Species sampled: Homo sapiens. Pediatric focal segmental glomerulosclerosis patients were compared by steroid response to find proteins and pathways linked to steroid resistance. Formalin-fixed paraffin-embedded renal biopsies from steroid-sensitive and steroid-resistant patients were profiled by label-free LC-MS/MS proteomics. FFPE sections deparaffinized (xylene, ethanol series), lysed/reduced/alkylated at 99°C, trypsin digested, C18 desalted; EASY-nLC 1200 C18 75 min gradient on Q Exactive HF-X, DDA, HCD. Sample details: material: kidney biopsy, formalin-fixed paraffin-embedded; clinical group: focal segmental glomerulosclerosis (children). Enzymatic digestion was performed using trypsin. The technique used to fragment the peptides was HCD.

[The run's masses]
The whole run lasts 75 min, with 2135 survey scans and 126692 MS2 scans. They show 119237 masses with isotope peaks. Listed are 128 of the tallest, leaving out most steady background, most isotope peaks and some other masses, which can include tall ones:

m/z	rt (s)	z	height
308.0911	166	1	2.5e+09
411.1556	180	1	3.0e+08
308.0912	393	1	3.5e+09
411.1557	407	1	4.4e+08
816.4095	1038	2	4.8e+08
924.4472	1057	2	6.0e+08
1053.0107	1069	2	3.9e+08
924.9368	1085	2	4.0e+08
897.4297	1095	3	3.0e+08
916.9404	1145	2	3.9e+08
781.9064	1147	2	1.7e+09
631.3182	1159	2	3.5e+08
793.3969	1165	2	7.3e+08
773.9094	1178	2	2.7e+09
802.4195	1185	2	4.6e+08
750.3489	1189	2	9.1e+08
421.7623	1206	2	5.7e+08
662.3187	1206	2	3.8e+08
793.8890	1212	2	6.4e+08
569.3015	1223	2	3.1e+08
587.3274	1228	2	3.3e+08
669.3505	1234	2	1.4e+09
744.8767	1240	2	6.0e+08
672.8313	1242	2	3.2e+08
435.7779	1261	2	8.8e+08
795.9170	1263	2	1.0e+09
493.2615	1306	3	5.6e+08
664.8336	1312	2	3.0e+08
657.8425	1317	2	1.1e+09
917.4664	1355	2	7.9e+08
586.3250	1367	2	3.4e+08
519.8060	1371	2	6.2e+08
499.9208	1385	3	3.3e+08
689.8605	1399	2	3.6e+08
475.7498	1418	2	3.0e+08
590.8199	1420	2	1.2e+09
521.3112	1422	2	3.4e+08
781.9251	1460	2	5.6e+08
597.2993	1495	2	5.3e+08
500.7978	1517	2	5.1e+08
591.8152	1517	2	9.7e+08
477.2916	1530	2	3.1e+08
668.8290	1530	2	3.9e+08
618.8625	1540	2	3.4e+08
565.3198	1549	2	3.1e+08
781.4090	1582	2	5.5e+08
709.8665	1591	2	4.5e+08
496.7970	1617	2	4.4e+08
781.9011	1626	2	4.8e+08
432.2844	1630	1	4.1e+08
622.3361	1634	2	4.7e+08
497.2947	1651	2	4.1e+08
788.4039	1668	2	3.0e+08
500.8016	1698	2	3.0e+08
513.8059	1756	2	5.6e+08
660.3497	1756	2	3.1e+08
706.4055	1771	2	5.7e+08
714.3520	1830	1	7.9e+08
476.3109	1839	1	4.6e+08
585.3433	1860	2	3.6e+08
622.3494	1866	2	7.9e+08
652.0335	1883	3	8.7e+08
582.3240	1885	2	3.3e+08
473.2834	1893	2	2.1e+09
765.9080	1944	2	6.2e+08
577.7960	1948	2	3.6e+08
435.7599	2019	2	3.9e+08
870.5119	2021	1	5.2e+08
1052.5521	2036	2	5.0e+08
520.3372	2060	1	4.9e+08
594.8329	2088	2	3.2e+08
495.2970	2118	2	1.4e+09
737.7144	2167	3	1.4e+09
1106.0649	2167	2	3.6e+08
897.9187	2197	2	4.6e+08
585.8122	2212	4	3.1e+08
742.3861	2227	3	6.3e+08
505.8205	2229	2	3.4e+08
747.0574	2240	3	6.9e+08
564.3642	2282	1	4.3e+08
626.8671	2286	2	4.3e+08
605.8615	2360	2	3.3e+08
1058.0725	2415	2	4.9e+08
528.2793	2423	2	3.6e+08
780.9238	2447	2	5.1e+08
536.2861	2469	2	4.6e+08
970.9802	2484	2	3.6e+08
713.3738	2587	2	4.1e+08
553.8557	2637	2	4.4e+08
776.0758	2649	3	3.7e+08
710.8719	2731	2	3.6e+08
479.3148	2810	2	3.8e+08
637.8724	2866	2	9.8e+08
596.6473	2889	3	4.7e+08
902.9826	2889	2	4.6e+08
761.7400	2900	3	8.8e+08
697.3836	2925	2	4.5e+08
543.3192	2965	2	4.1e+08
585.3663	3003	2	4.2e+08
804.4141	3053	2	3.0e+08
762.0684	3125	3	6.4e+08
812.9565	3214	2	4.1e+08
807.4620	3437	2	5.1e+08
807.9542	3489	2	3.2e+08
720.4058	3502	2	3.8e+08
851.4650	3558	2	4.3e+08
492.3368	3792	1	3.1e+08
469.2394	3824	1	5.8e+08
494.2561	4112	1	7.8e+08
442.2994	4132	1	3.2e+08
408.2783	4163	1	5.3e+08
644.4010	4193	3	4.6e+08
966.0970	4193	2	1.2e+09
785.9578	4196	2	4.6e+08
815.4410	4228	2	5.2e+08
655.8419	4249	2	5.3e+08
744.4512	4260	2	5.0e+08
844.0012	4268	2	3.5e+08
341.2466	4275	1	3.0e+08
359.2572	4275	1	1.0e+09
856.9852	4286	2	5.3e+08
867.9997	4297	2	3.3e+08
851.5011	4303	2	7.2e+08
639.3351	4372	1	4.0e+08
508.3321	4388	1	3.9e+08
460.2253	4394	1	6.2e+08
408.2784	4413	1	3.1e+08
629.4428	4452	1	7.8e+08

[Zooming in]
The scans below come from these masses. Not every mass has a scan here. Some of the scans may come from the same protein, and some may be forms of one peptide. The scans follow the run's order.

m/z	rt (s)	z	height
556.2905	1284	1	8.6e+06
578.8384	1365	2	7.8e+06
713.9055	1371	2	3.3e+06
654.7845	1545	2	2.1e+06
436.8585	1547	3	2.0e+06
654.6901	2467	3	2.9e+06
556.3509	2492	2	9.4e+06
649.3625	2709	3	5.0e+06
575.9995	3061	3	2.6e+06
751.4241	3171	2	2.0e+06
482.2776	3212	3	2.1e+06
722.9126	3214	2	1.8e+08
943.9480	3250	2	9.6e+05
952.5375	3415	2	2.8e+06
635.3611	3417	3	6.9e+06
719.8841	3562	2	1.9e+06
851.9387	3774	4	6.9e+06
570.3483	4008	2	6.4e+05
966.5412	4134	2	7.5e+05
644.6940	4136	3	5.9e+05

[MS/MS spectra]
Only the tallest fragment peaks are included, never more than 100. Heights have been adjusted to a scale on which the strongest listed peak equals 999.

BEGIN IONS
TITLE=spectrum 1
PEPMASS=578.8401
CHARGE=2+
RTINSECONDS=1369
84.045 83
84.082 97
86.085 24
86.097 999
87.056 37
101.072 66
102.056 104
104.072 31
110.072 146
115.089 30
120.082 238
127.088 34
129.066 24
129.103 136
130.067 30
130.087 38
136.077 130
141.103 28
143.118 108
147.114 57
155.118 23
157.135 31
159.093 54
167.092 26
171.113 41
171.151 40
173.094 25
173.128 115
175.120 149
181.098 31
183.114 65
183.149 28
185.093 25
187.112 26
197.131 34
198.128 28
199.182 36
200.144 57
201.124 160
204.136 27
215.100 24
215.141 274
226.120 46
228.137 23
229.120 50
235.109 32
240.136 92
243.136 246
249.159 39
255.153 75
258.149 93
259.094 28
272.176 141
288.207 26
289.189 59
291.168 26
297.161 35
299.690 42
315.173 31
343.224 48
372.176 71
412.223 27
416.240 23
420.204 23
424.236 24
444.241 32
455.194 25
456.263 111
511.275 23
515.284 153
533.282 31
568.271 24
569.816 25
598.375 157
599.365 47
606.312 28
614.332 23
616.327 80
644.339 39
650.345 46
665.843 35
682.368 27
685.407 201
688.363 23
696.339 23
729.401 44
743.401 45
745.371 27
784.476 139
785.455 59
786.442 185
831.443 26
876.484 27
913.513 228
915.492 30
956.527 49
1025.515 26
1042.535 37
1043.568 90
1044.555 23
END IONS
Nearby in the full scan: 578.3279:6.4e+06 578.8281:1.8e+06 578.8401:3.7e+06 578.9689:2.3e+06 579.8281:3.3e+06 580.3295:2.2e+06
Peak annotations: 147.114 y1 +K | 515.284 y4 +PE(+14.02)Q | 616.327 y5 +T | 729.401 y6 +L | 786.442 y7 +G | 956.527 y9 +GL | 1043.568 y10 +S | 201.124 b2 +IS | 258.149 b3 +G | 129.103 y1-H2O | 130.087 y1-NH3 | 183.114 b2-H2O | 240.136 b3-H2O | 173.128 a2 | 569.816 precursor-H2O(2+) | 228.137 GLG internal | 84.045 immonium Q-NH3 | 84.082 immonium K-NH3 | 86.097 immonium L/I | 101.072 immonium Q
Proposed peptide: ISGLGLTPE(+14.02)QK
Assignment confidence: possible
Protein: Apoptosis-inducing factor 1, mitochondrial (AIFM1, O95831), if the peptide is right

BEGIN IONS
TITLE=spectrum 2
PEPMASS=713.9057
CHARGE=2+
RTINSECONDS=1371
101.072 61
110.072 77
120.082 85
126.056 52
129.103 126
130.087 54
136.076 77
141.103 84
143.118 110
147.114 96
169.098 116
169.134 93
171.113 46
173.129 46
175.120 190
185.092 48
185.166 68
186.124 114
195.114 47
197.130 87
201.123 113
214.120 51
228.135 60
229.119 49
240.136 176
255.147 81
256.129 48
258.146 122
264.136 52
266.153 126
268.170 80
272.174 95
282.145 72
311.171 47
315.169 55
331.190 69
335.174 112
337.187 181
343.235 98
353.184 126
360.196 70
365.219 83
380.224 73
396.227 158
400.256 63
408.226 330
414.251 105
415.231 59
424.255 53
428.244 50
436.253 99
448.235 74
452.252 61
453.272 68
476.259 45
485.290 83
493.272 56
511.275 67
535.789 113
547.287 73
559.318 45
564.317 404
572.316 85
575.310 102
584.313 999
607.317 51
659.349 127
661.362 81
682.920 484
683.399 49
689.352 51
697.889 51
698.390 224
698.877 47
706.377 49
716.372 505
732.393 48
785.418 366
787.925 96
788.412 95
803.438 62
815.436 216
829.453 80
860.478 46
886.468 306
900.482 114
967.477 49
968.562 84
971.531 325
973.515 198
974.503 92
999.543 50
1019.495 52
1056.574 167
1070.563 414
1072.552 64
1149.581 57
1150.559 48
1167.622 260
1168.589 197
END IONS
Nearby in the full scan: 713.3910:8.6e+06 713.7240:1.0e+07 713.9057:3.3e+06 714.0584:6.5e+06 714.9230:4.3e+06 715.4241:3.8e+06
Peak annotations: 147.114 y1 +K | 559.318 y4 +QK(+27.99)Q | 785.418 y6 +PE | 886.468 y7 +T | 999.543 y8 +L | 1056.574 y9 +G | 201.123 b2 +IS | 258.146 b3 +G | 428.244 b5 +LG | 129.103 y1-H2O | 130.087 y1-NH3 | 240.136 b3-H2O | 173.129 a2 | 400.256 a5 | 101.072 immonium Q
Proposed peptide: ISGLGLTPEQK(+27.99)QK
Assignment confidence: possible
Protein: Apoptosis-inducing factor 1, mitochondrial (AIFM1, O95831), if the peptide is right

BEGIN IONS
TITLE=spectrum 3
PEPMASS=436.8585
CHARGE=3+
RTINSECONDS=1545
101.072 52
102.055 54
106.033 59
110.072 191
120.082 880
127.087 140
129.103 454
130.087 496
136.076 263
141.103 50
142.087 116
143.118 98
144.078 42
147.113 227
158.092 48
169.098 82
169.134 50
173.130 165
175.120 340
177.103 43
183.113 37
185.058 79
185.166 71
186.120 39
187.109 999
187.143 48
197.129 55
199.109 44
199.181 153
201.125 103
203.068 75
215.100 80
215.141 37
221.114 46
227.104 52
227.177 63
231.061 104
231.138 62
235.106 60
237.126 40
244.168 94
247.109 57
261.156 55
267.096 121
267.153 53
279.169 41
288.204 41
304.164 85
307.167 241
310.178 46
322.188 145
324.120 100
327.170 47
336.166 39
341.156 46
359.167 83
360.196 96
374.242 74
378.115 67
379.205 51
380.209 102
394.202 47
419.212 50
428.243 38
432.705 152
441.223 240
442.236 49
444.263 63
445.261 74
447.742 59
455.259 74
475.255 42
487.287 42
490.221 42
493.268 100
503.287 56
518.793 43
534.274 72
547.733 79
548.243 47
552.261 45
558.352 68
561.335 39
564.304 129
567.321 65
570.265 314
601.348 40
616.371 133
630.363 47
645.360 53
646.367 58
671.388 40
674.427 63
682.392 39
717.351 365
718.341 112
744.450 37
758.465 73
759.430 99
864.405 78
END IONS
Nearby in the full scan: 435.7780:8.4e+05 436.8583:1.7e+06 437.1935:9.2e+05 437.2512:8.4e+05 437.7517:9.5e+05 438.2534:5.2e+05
Peak annotations: 175.120 y1 +R | 304.164 y2 +E | 441.223 y3 +H | 221.114 y3(2+) | 570.265 y4 +E | 359.167 y5(2+) +F | 864.405 y6 +F | 432.705 y6(2+) | 490.221 y7(2+) +D | 547.733 y8(2+) +D | 215.100 b2 +DV | 158.092 y1-NH3 | 552.261 y4-H2O | 187.109 a2 | 102.055 immonium E | 110.072 immonium H | 120.082 immonium F
Proposed peptide: DVDDFFEHER
Assignment confidence: confident
Protein: Sorting nexin-6 (SNX6, Q9UNH7)

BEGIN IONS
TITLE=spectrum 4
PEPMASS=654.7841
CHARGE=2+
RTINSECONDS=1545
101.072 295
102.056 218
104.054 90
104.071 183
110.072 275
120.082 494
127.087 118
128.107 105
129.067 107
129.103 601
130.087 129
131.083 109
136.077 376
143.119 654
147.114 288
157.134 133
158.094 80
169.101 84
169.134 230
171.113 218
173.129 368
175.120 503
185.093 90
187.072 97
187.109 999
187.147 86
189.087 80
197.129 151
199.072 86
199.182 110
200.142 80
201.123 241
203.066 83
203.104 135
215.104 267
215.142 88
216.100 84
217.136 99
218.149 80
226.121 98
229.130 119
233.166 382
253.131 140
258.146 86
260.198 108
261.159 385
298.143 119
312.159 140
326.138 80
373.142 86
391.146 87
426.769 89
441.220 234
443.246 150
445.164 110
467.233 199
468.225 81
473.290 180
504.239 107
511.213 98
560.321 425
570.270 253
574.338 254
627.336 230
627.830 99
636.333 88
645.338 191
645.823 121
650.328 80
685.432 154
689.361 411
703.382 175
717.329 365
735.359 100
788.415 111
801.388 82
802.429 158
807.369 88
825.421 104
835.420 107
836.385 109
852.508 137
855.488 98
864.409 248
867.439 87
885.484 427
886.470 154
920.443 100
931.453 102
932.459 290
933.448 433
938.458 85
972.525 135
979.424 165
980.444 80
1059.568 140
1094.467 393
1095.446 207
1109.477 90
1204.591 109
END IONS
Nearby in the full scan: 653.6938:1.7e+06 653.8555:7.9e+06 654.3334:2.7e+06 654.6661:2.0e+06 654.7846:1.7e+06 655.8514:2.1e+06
The same neutral mass as scan 3, in a different charge state and at about the same time. Shared peaks include that scan's b2, y1, y3, y4 and y6.
Peak annotations: 175.120 y1 +R | 441.220 y3 +HE | 570.270 y4 +E | 717.329 y5 +F | 864.409 y6 +F | 979.424 y7 +D | 1094.467 y8 +D | 215.104 b2 +DV | 445.164 b4 +DD | 158.094 y1-NH3 | 187.109 a2 | 102.056 immonium E | 110.072 immonium H | 120.082 immonium F
Proposed peptide: DVDDFFEHER
Assignment confidence: confident
Protein: Sorting nexin-6 (SNX6, Q9UNH7)

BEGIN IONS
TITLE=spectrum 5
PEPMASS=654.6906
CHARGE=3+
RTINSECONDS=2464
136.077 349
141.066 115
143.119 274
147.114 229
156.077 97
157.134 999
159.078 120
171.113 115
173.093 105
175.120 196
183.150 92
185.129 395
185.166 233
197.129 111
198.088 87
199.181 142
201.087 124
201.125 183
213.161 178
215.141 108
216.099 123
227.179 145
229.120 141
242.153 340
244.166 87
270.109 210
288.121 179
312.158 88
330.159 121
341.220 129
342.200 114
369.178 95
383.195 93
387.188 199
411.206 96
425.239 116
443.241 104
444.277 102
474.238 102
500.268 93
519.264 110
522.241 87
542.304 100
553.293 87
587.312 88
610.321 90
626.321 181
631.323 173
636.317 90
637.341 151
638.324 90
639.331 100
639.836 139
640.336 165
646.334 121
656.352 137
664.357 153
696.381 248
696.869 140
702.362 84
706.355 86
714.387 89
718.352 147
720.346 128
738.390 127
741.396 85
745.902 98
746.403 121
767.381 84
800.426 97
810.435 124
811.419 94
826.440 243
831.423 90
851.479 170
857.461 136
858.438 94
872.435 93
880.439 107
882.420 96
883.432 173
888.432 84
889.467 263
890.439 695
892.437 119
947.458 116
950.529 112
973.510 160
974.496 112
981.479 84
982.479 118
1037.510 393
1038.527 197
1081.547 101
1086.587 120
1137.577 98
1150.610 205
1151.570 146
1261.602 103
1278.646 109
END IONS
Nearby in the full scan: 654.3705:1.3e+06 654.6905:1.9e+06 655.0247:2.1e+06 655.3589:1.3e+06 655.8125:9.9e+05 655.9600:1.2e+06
Peak annotations: 147.114 y1 +K | 522.241 y5 | 664.357 y6 +K(+14.02) | 890.439 y8 +PE | 1037.510 y9 +F | 519.264 y9(2+) | 1150.610 y10 +L | 1278.646 y11 +Q | 639.836 y11(2+) | 696.381 y12(2+) +I | 745.902 y13(2+) +V | 810.435 y14(2+) +E | 889.467 y16(2+) +GT | 185.129 b2 +AL | 242.153 b3 +G | 872.435 y8-H2O | 1261.602 y11-NH3 | 631.323 y11-NH3(2+) | 880.439 y16-H2O(2+) | 553.293 b6-H2O | 157.134 a2 | 270.109 GTE-H2O internal | 288.121 GTE internal | 341.220 VIQ internal | 387.188 GTEV internal | 640.336 y11(2+) iso1 | 746.403 y13(2+) iso1
Proposed peptide: ALGTEVIQLFPEK(+14.02)GNM(+15.99)GK
Assignment confidence: probable
Protein: Apoptosis-inducing factor 1, mitochondrial (AIFM1, O95831)

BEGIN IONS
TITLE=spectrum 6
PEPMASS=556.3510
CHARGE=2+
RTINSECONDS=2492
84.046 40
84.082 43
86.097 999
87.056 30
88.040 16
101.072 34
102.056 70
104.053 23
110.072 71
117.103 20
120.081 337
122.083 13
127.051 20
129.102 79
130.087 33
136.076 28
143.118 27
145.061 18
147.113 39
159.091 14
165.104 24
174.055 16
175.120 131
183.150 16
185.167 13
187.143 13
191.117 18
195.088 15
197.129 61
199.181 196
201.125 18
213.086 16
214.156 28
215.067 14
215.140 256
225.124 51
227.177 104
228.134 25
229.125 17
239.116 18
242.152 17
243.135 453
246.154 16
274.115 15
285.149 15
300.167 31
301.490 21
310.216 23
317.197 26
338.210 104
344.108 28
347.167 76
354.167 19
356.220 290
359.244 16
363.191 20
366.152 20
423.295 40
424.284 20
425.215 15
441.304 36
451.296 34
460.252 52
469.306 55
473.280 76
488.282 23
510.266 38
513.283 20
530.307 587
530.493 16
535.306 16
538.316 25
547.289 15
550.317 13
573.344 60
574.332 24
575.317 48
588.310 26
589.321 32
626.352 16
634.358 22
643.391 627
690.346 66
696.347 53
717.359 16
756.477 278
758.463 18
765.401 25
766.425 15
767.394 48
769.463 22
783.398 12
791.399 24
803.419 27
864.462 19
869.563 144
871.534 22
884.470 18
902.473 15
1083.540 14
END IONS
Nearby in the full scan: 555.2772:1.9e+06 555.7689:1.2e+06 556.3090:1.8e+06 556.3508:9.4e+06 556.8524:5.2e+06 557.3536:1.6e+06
Peak annotations: 175.120 y1 +R | 246.154 y2 +A | 317.197 y3 +A | 473.280 y5 +GV | 530.307 y6 +G | 643.391 y7 +I | 756.477 y8 +I | 869.563 y9 +L | 243.135 b2 +EL | 356.220 b3 +L | 469.306 b4 +I | 300.167 y3-NH3 | 513.283 y6-NH3 | 225.124 b2-H2O | 338.210 b3-H2O | 451.296 b4-H2O | 102.056 a1 | 215.140 a2 | 199.181 LL-CO internal | 227.177 LL internal | 228.134 IGG internal | 242.152 VAA internal | 84.046 immonium E-H2O | 86.097 immonium L/I
Proposed peptide: ELLIIGGVAAR
Assignment confidence: confident
Protein: ATP-dependent RNA helicase DDX1 (DDX1, Q92499)

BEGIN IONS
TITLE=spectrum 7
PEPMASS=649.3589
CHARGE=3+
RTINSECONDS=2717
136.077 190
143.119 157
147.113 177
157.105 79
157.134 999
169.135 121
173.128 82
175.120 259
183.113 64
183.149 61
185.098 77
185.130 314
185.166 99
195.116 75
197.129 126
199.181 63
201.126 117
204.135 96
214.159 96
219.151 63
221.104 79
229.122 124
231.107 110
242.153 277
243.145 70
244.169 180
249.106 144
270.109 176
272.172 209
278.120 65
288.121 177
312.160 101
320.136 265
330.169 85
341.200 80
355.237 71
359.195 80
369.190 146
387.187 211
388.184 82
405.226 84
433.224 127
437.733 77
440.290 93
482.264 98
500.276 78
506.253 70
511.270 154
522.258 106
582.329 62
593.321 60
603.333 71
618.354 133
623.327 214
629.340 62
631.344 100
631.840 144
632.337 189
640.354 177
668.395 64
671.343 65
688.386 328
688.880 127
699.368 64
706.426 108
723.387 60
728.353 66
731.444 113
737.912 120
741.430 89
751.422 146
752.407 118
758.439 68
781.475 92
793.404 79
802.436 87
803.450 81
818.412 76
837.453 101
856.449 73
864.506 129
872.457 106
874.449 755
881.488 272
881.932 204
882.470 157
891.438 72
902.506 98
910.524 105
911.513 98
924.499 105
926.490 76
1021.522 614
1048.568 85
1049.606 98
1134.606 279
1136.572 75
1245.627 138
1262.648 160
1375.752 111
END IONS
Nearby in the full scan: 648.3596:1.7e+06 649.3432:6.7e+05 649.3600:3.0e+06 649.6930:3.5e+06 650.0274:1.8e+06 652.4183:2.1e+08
Against scan 5, this peptide measures about 16.00 Da lighter. Recurring here: that scan's b2, b3 and y1. Shifted by that mass, divided by the ion's charge: that scan's y5 to 506.253, y8 to 874.449, y9 to 1021.522, y9(2+) to 511.270, y10 to 1134.606.
Peak annotations: 147.113 y1 +K | 204.135 y2 +G | 506.253 y5 +GNM | 874.449 y8 +PEK(+14.02) | 437.733 y8(2+) | 1021.522 y9 +F | 511.270 y9(2+) | 1134.606 y10 +L | 1262.648 y11 +Q | 631.840 y11(2+) | 1375.752 y12 +I | 688.386 y12(2+) | 737.912 y13(2+) +V | 802.436 y14(2+) +E | 881.488 y16(2+) +GT | 185.130 b2 +AL | 242.153 b3 +G | 856.449 y8-H2O | 1245.627 y11-NH3 | 623.327 y11-NH3(2+) | 872.457 y16-H2O(2+) | 157.134 a2 | 214.159 a3 | 270.109 GTE-H2O internal | 288.121 GTE internal | 312.160 TEV-H2O internal | 330.169 TEV internal | 355.237 IQL internal | 632.337 y11(2+) iso1
Proposed peptide: ALGTEVIQLFPEK(+14.02)GNMGK
Assignment confidence: likely
Alternatives: ALGTEVIQLFPE(+14.02)KGNMGK, unlikely
Too few site-determining ions to place the modification firmly.
Protein: Apoptosis-inducing factor 1, mitochondrial (AIFM1, O95831)

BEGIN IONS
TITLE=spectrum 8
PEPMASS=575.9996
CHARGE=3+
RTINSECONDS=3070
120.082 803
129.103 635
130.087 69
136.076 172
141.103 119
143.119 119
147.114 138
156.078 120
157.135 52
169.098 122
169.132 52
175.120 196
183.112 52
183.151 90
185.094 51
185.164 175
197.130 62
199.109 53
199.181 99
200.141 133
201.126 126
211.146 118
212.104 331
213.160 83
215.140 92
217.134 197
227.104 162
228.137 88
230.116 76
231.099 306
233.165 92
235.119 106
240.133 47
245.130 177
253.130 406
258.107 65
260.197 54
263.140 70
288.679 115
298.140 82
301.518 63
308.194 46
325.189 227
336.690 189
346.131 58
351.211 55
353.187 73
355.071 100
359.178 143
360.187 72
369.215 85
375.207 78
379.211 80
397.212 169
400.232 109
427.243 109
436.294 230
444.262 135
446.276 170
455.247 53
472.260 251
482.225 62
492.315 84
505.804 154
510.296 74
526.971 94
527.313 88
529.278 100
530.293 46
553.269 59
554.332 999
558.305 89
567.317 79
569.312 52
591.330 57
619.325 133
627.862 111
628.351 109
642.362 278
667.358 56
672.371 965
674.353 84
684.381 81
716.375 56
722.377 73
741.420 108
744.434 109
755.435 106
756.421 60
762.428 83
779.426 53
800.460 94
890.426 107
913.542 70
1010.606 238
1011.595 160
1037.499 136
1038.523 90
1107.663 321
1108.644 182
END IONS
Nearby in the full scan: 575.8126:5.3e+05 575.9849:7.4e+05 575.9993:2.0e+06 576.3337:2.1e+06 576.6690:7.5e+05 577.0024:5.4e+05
Peak annotations: 175.120 y1 +R | 446.276 y4 +TVA | 672.371 y6 +PE | 336.690 y6(2+) | 800.460 y7 +K | 913.542 y8 +L | 1010.606 y9 +P | 505.804 y9(2+) | 1107.663 y10 +P | 554.332 y10(2+) | 627.862 y11(2+) +F | 741.420 y13(2+) +NL | 526.971 y14(3+) +P | 245.130 b2 +FP | 359.178 b3 +N | 472.260 b4 +L | 619.325 b5 +F | 716.375 b6 +P | 217.134 a2 | 444.262 a4 | 591.330 a5 | 325.189 PNL internal | 375.207 NLF internal | 436.294 PPLK internal | 569.312 PNLFP internal | 120.082 immonium F
Proposed peptide: FPNLFPPLKPETVAR
Assignment confidence: confident
Protein: Short-chain dehydrogenase/reductase 3 (DHRS3, O75911)

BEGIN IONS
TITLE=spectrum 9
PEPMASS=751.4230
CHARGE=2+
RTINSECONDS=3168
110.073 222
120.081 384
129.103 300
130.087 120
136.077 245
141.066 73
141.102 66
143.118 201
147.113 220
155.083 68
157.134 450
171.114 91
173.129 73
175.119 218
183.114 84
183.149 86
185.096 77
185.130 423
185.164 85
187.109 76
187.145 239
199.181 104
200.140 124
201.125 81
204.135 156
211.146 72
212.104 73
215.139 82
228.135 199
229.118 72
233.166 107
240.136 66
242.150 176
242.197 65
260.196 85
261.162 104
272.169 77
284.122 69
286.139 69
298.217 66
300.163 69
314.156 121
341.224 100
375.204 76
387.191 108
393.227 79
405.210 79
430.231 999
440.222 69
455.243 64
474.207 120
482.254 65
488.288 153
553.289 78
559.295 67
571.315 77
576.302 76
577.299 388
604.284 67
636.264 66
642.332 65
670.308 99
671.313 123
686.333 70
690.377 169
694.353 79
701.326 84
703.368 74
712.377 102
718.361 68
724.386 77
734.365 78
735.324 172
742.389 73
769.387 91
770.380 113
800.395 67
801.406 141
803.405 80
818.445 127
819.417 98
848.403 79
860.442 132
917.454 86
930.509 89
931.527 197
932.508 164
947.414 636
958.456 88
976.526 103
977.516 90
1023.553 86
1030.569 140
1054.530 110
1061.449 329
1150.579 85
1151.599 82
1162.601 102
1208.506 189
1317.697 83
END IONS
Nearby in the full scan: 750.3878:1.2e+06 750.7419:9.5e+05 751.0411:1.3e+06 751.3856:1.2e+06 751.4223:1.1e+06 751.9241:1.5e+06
Against scan 5, the neutral mass is about 460.22 Da lighter. Recurring here: scan 5's b2, b3 and y1. Shifted by that mass: that scan's y8 to 430.231 (y3 here), y9 to 577.299 (y4 here), y10 to 690.377 (y5 here), y11 to 818.445 (y6 here).
Peak annotations: 147.113 y1 +K | 430.231 y3 +PE(+57.02) | 577.299 y4 +F | 690.377 y5 +L | 818.445 y6 +Q | 931.527 y7 +I | 1317.697 y11 | 185.130 b2 +AL | 242.150 b3 +G | 571.315 b6 +TEV | 129.103 y1-H2O | 130.087 y1-NH3 | 559.295 y4-H2O | 801.406 y6-NH3 | 553.289 b6-H2O | 157.134 a2 | 387.191 GTEV internal | 120.081 immonium F
Proposed peptide: ALGTEVIQLFPE(+57.02)K
Assignment confidence: likely
Protein: Apoptosis-inducing factor 1, mitochondrial (AIFM1, O95831), if the peptide is right

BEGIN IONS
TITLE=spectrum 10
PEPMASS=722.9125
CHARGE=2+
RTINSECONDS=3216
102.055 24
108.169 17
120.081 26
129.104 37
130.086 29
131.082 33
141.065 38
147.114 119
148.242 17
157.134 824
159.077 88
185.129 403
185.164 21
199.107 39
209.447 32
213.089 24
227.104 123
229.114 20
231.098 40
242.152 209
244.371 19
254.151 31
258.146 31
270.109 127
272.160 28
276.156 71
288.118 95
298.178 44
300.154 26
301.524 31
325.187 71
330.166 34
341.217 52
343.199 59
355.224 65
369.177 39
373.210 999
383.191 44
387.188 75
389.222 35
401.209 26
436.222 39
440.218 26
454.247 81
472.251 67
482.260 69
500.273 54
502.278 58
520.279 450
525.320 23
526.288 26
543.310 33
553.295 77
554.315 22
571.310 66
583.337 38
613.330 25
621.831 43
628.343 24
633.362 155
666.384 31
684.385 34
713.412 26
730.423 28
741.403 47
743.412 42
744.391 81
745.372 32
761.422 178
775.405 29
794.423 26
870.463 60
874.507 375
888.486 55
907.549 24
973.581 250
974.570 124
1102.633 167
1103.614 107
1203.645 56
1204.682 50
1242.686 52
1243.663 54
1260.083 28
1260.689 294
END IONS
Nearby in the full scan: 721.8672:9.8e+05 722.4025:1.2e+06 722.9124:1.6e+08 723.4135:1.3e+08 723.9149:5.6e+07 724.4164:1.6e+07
Against scan 5, this peptide measures about 517.24 Da lighter. Shared peaks include scan 5's b2, b3 and y1. Moved by the same mass: scan 5's y8 to 373.210 (y3 here), y9 to 520.279 (y4 here), y10 to 633.362 (y5 here), y11 to 761.422 (y6 here).
Peak annotations: 147.114 y1 +K | 276.156 y2 +E | 373.210 y3 +P | 520.279 y4 +F | 633.362 y5 +L | 761.422 y6 +Q | 874.507 y7 +I | 973.581 y8 +V | 1260.689 y11 +GTE | 185.129 b2 +AL | 242.152 b3 +G | 343.199 b4 +T | 571.310 b6 +EV | 129.104 y1-H2O | 130.086 y1-NH3 | 258.146 y2-H2O | 743.412 y6-H2O | 744.391 y6-NH3 | 1242.686 y11-H2O | 1243.663 y11-NH3 | 325.187 b4-H2O | 553.295 b6-H2O | 666.384 b7-H2O | 157.134 a2 | 131.082 GT-CO internal | 141.065 GT-H2O internal | 159.077 GT internal | 199.107 PE-CO internal | 213.089 TE-H2O internal | 227.104 PE internal | 231.098 TE internal | 254.151 LGT-H2O internal | 270.109 GTE-H2O internal | 272.160 LGT internal | 288.118 GTE internal | 330.166 TEV internal | 341.217 VIQ internal | 387.188 GTEV internal | 389.222 QLF internal | 102.055 immonium E | 120.081 immonium F
Proposed peptide: ALGTEVIQLFPEK
Assignment confidence: confident
Protein: Apoptosis-inducing factor 1, mitochondrial (AIFM1, O95831)

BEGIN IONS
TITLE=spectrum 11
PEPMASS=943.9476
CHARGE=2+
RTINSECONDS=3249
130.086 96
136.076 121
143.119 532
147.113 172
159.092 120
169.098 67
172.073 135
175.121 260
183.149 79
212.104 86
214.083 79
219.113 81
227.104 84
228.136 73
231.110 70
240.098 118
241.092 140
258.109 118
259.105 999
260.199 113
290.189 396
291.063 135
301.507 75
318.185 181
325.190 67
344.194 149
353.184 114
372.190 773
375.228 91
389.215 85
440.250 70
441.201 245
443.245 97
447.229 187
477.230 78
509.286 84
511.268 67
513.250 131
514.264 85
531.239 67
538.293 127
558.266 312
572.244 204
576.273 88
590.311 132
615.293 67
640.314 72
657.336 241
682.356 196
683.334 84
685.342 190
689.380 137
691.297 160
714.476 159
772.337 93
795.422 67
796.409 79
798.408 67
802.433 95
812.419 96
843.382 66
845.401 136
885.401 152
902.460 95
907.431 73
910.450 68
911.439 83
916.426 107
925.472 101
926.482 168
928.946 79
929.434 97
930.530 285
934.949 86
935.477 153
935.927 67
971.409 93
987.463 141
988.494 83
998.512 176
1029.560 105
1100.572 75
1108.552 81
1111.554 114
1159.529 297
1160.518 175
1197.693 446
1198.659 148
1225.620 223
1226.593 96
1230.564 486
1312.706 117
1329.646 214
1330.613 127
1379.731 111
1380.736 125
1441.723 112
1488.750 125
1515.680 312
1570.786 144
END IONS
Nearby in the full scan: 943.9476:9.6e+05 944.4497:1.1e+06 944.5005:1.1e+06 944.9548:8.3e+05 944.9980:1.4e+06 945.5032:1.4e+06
Peak annotations: 147.113 y1 +K | 260.199 y2 +I | 375.228 y3 +D | 538.293 y4 +Y | 685.342 y5 +F | 845.401 y6 +C(+57.02) | 916.426 y7 +A | 987.463 y8 +A | 1159.529 y10 +GD | 1230.564 y11 +A | 1515.680 y13 +WV | 259.105 b2 +(+57.02)-SN | 372.190 b3 +I | 558.266 b4 +W | 657.336 b5 +V | 130.086 y1-NH3 | 241.092 b2-H2O | 640.314 b5-NH3 | 231.110 a2 | 344.194 a3 | 934.949 precursor-H2O(2+) | 228.136 VAG internal | 258.109 DAA internal | 136.076 immonium Y | 159.092 immonium W
Proposed peptide: (+57.02)-SNIWVAGDAAC(+57.02)FYDIK
Assignment confidence: likely
Protein: Apoptosis-inducing factor 1, mitochondrial (AIFM1, O95831), if the peptide is right

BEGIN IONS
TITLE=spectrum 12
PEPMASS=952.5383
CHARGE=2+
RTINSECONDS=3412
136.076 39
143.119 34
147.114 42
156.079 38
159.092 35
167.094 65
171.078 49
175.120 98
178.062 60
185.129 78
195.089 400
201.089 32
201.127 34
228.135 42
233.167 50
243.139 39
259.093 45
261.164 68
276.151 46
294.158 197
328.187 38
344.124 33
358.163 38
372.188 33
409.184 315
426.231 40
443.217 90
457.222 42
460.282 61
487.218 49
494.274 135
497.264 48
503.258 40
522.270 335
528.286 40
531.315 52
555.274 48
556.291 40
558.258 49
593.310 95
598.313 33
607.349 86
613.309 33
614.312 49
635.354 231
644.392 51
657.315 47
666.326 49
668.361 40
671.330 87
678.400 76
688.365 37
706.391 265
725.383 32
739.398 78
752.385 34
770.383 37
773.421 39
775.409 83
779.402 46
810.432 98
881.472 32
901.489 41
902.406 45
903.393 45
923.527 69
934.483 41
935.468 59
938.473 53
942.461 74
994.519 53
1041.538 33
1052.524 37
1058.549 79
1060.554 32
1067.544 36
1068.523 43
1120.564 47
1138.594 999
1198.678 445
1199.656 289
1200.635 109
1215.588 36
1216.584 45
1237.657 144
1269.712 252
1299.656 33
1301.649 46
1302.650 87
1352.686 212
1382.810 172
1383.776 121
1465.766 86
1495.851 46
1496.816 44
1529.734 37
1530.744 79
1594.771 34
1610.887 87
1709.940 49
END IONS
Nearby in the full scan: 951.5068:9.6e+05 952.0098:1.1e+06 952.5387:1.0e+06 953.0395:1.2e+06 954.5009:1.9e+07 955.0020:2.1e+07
Peak annotations: 147.114 y1 +K | 276.151 y2 +E | 460.282 y4 +AL | 531.315 y5 +A | 644.392 y6 +L | 901.489 y8 +QE | 1198.678 y11 +PTV | 1269.712 y12 +A | 1382.810 y13 +L | 1495.851 y14 +I | 1610.887 y15 +D | 1709.940 y16 +V | 195.089 b2 +GH | 294.158 b3 +V | 409.184 b4 +D | 522.270 b5 +I | 635.354 b6 +L | 706.391 b7 +A | 688.365 b7-H2O | 167.094 a2 | 494.274 a5 | 678.400 a7 | 328.187 VDI internal | 668.361 PTVQEL internal
Proposed peptide: GHVDILAPTVQELAALEK
Assignment confidence: confident
Protein: ATP-dependent RNA helicase DDX1 (DDX1, Q92499)

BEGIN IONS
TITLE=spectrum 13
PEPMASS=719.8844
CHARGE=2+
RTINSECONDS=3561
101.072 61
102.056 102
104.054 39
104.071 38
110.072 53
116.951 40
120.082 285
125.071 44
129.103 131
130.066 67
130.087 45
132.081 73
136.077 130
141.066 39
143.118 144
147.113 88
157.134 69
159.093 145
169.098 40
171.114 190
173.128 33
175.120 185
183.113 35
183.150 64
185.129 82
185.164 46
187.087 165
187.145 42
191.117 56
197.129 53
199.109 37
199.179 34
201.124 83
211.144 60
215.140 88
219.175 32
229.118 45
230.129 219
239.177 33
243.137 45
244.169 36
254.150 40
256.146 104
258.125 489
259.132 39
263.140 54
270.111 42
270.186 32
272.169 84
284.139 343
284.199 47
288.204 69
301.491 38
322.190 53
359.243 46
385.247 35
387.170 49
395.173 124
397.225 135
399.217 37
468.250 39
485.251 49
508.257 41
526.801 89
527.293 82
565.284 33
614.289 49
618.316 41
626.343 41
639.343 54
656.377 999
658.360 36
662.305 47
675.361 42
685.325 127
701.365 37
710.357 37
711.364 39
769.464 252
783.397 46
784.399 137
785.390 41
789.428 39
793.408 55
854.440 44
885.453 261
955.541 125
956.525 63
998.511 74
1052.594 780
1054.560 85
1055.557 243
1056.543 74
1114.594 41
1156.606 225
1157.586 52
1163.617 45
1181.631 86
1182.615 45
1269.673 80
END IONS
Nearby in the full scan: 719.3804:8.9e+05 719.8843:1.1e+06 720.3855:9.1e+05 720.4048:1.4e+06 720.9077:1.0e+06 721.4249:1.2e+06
Peak annotations: 175.120 y1 +R | 288.204 y2 +L | 359.243 y3 +A | 656.377 y6 +PAE | 769.464 y7 +L | 955.541 y8 +W | 1052.594 y9 +P | 526.801 y9(2+) | 1181.631 y10 +E | 258.125 b2 +AW | 387.170 b3 +E | 783.397 b6 +PWL | 639.343 y6-NH3 | 1163.617 y10-H2O | 675.361 y11-H2O(2+) | 230.129 a2 | 711.364 precursor-NH3(2+) | 397.225 PWL internal | 102.056 immonium E | 159.093 immonium W
Proposed peptide: AWEPWLPAEALR
Assignment confidence: confident
Protein: Sphingomyelin phosphodiesterase (SMPD1, P17405)
Likely also present: VALTGLTVAEYFR [z=2] - 171.114 b2 | 284.199 b3 | 322.190 y2 | 385.247 b4 | 485.251 y3 | 784.399 y6 | 885.453 y7 | 1055.557 y9 | 1156.606 y10

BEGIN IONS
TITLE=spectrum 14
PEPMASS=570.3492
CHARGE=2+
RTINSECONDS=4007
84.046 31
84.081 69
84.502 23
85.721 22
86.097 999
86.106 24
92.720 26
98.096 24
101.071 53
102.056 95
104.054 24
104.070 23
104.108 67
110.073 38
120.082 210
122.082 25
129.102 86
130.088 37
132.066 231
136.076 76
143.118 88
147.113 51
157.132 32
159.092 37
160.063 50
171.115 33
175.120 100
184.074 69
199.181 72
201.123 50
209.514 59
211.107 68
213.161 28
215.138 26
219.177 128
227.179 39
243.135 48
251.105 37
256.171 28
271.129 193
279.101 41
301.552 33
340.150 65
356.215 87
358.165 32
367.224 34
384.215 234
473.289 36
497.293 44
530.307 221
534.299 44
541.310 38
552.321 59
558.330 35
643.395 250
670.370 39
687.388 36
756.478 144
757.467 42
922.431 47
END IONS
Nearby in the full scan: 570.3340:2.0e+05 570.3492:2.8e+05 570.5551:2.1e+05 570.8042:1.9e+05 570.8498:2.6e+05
Against scan 6, this peptide measures about 28.00 Da heavier. Shared peaks include that scan's y1, y5, y6, y7 and y8. Moved by the same mass: scan 6's b2 to 271.129, b3 to 384.215, b4 to 497.293.
Peak annotations: 175.120 y1 +R | 473.289 y5 | 530.307 y6 +G | 643.395 y7 +I | 756.478 y8 +I | 271.129 b2 +(+27.99)-EL | 384.215 b3 +L | 497.293 b4 +I | 243.135 a2 | 356.215 a3 | 143.118 IG-CO internal | 171.115 IG internal | 84.046 immonium E-H2O | 86.097 immonium L/I | 102.056 immonium E
Proposed peptide: (+27.99)-ELLIIGGVAAR
Assignment confidence: probable
Protein: ATP-dependent RNA helicase DDX1 (DDX1, Q92499)

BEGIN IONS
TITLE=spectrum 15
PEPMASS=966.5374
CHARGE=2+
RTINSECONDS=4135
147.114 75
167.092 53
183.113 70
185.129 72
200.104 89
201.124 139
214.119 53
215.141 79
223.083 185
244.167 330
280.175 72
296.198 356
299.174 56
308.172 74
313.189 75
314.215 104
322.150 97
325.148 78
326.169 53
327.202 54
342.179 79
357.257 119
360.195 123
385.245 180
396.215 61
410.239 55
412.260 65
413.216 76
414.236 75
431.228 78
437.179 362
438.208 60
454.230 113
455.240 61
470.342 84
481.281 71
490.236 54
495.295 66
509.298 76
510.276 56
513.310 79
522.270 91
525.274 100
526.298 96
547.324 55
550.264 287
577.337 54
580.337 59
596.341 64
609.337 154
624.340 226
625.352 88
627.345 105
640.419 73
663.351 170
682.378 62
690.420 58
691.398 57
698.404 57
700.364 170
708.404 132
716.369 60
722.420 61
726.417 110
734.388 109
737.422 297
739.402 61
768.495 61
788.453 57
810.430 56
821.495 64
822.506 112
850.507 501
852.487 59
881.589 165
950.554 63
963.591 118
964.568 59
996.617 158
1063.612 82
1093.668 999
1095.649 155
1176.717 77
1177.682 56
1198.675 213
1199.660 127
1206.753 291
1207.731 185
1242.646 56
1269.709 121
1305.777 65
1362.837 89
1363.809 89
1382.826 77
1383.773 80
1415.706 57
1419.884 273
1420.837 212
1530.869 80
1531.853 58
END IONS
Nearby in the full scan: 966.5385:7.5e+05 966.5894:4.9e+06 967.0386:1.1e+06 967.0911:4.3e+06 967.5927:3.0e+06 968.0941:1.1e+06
Peak annotations: 147.114 y1 +K | 1198.675 y11 | 1269.709 y12 +A | 223.083 b2 +(+27.99)-GH | 322.150 b3 +V | 437.179 b4 +D | 550.264 b5 +I | 663.351 b6 +L | 734.388 b7 +A | 513.310 y5-H2O | 716.369 b7-H2O | 522.270 a5
Proposed peptide: (+27.99)-GHVDILAPTVQELAALEK
Assignment confidence: possible
Protein: ATP-dependent RNA helicase DDX1 (DDX1, Q92499), if the peptide is right

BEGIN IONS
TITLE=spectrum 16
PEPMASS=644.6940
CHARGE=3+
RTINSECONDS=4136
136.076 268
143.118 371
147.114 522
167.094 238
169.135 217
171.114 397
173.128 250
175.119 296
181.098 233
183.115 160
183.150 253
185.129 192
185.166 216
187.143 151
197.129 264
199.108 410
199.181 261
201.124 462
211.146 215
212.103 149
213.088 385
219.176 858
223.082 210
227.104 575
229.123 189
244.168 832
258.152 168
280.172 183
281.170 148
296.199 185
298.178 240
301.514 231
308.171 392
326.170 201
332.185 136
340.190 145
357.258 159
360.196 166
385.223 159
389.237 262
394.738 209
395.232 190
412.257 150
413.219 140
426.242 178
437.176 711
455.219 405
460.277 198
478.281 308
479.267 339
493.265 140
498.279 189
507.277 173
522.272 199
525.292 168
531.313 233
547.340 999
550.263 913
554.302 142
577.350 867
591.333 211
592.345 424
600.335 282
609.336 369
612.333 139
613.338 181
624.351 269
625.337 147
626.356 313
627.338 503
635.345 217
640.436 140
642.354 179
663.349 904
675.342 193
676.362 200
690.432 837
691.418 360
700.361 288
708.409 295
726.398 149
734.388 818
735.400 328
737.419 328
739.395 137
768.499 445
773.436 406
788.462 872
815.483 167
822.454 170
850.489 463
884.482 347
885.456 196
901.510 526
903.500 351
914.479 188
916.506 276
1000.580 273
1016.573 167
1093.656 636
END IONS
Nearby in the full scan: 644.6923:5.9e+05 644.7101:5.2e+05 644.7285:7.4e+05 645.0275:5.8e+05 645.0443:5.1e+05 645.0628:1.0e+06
Relative to scan 12, the neutral mass is about 28.00 Da heavier. Shared peaks include scan 12's y1, y4 and y5. Shifted by that mass: that scan's b2 to 223.082, b4 to 437.176, b5 to 550.263, b6 to 663.349, b7 to 734.388.
Peak annotations: 147.114 y1 +K | 389.237 y3 +LE | 460.277 y4 +A | 531.313 y5 +A | 773.436 y7 +EL | 901.510 y8 +Q | 1000.580 y9 +V | 635.345 y12(2+) +APT | 223.082 b2 +(+27.99)-GH | 437.176 b4 +VD | 550.263 b5 +I | 663.349 b6 +L | 734.388 b7 +A | 884.482 y8-NH3 | 591.333 y11-NH3(2+) | 626.356 y12-H2O(2+) | 914.479 b9-H2O | 507.277 b10-H2O(2+) | 298.178 PTV internal
Proposed peptide: (+27.99)-GHVDILAPTVQELAALEK
Assignment confidence: probable
Protein: ATP-dependent RNA helicase DDX1 (DDX1, Q92499)

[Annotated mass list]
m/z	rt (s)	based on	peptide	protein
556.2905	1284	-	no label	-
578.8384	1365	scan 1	ISGLGLTPE(+14.02)QK (uncertain)	AIFM1, if the peptide is right
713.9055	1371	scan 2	ISGLGLTPEQK(+27.99)QK (only a guess)	AIFM1, if the peptide is right
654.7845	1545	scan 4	DVDDFFEHER	SNX6
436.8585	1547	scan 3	DVDDFFEHER	SNX6
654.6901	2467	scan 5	ALGTEVIQLFPEK(+14.02)GNM(+15.99)GK	AIFM1
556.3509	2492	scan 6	ELLIIGGVAAR	DDX1
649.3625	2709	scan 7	ALGTEVIQLFPEK(+14.02)GNMGK (site uncertain)	AIFM1
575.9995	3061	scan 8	FPNLFPPLKPETVAR	DHRS3
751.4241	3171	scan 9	ALGTEVIQLFPE(+57.02)K (uncertain)	AIFM1, if the peptide is right
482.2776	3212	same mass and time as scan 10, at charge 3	ALGTEVIQLFPEK	AIFM1
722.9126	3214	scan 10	ALGTEVIQLFPEK	AIFM1
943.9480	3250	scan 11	(+57.02)-SNIWVAGDAAC(+57.02)FYDIK (uncertain)	AIFM1, if the peptide is right
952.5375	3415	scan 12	GHVDILAPTVQELAALEK	DDX1
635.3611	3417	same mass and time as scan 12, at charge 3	GHVDILAPTVQELAALEK	DDX1
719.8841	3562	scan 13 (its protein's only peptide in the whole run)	AWEPWLPAEALR	SMPD1 (rests on one peptide)
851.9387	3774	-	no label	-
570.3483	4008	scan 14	(+27.99)-ELLIIGGVAAR	DDX1
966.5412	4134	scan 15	(+27.99)-GHVDILAPTVQELAALEK (only a guess)	DDX1, if the peptide is right
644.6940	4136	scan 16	(+27.99)-GHVDILAPTVQELAALEK	DDX1

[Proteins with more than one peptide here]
- Scans 5, 7 and 10: 2 peptides of Apoptosis-inducing factor 1, mitochondrial (AIFM1, O95831). These scans cover residues 325-342 of its 613 residues. Scans 1, 2, 9 and 11 may belong here too.
- Scans 6, 12, 14 and 16: 2 peptides of ATP-dependent RNA helicase DDX1 (DDX1, Q92499). These scans cover residues 320-330 and 703-720 of its 740 residues. Scan 15 may belong here too.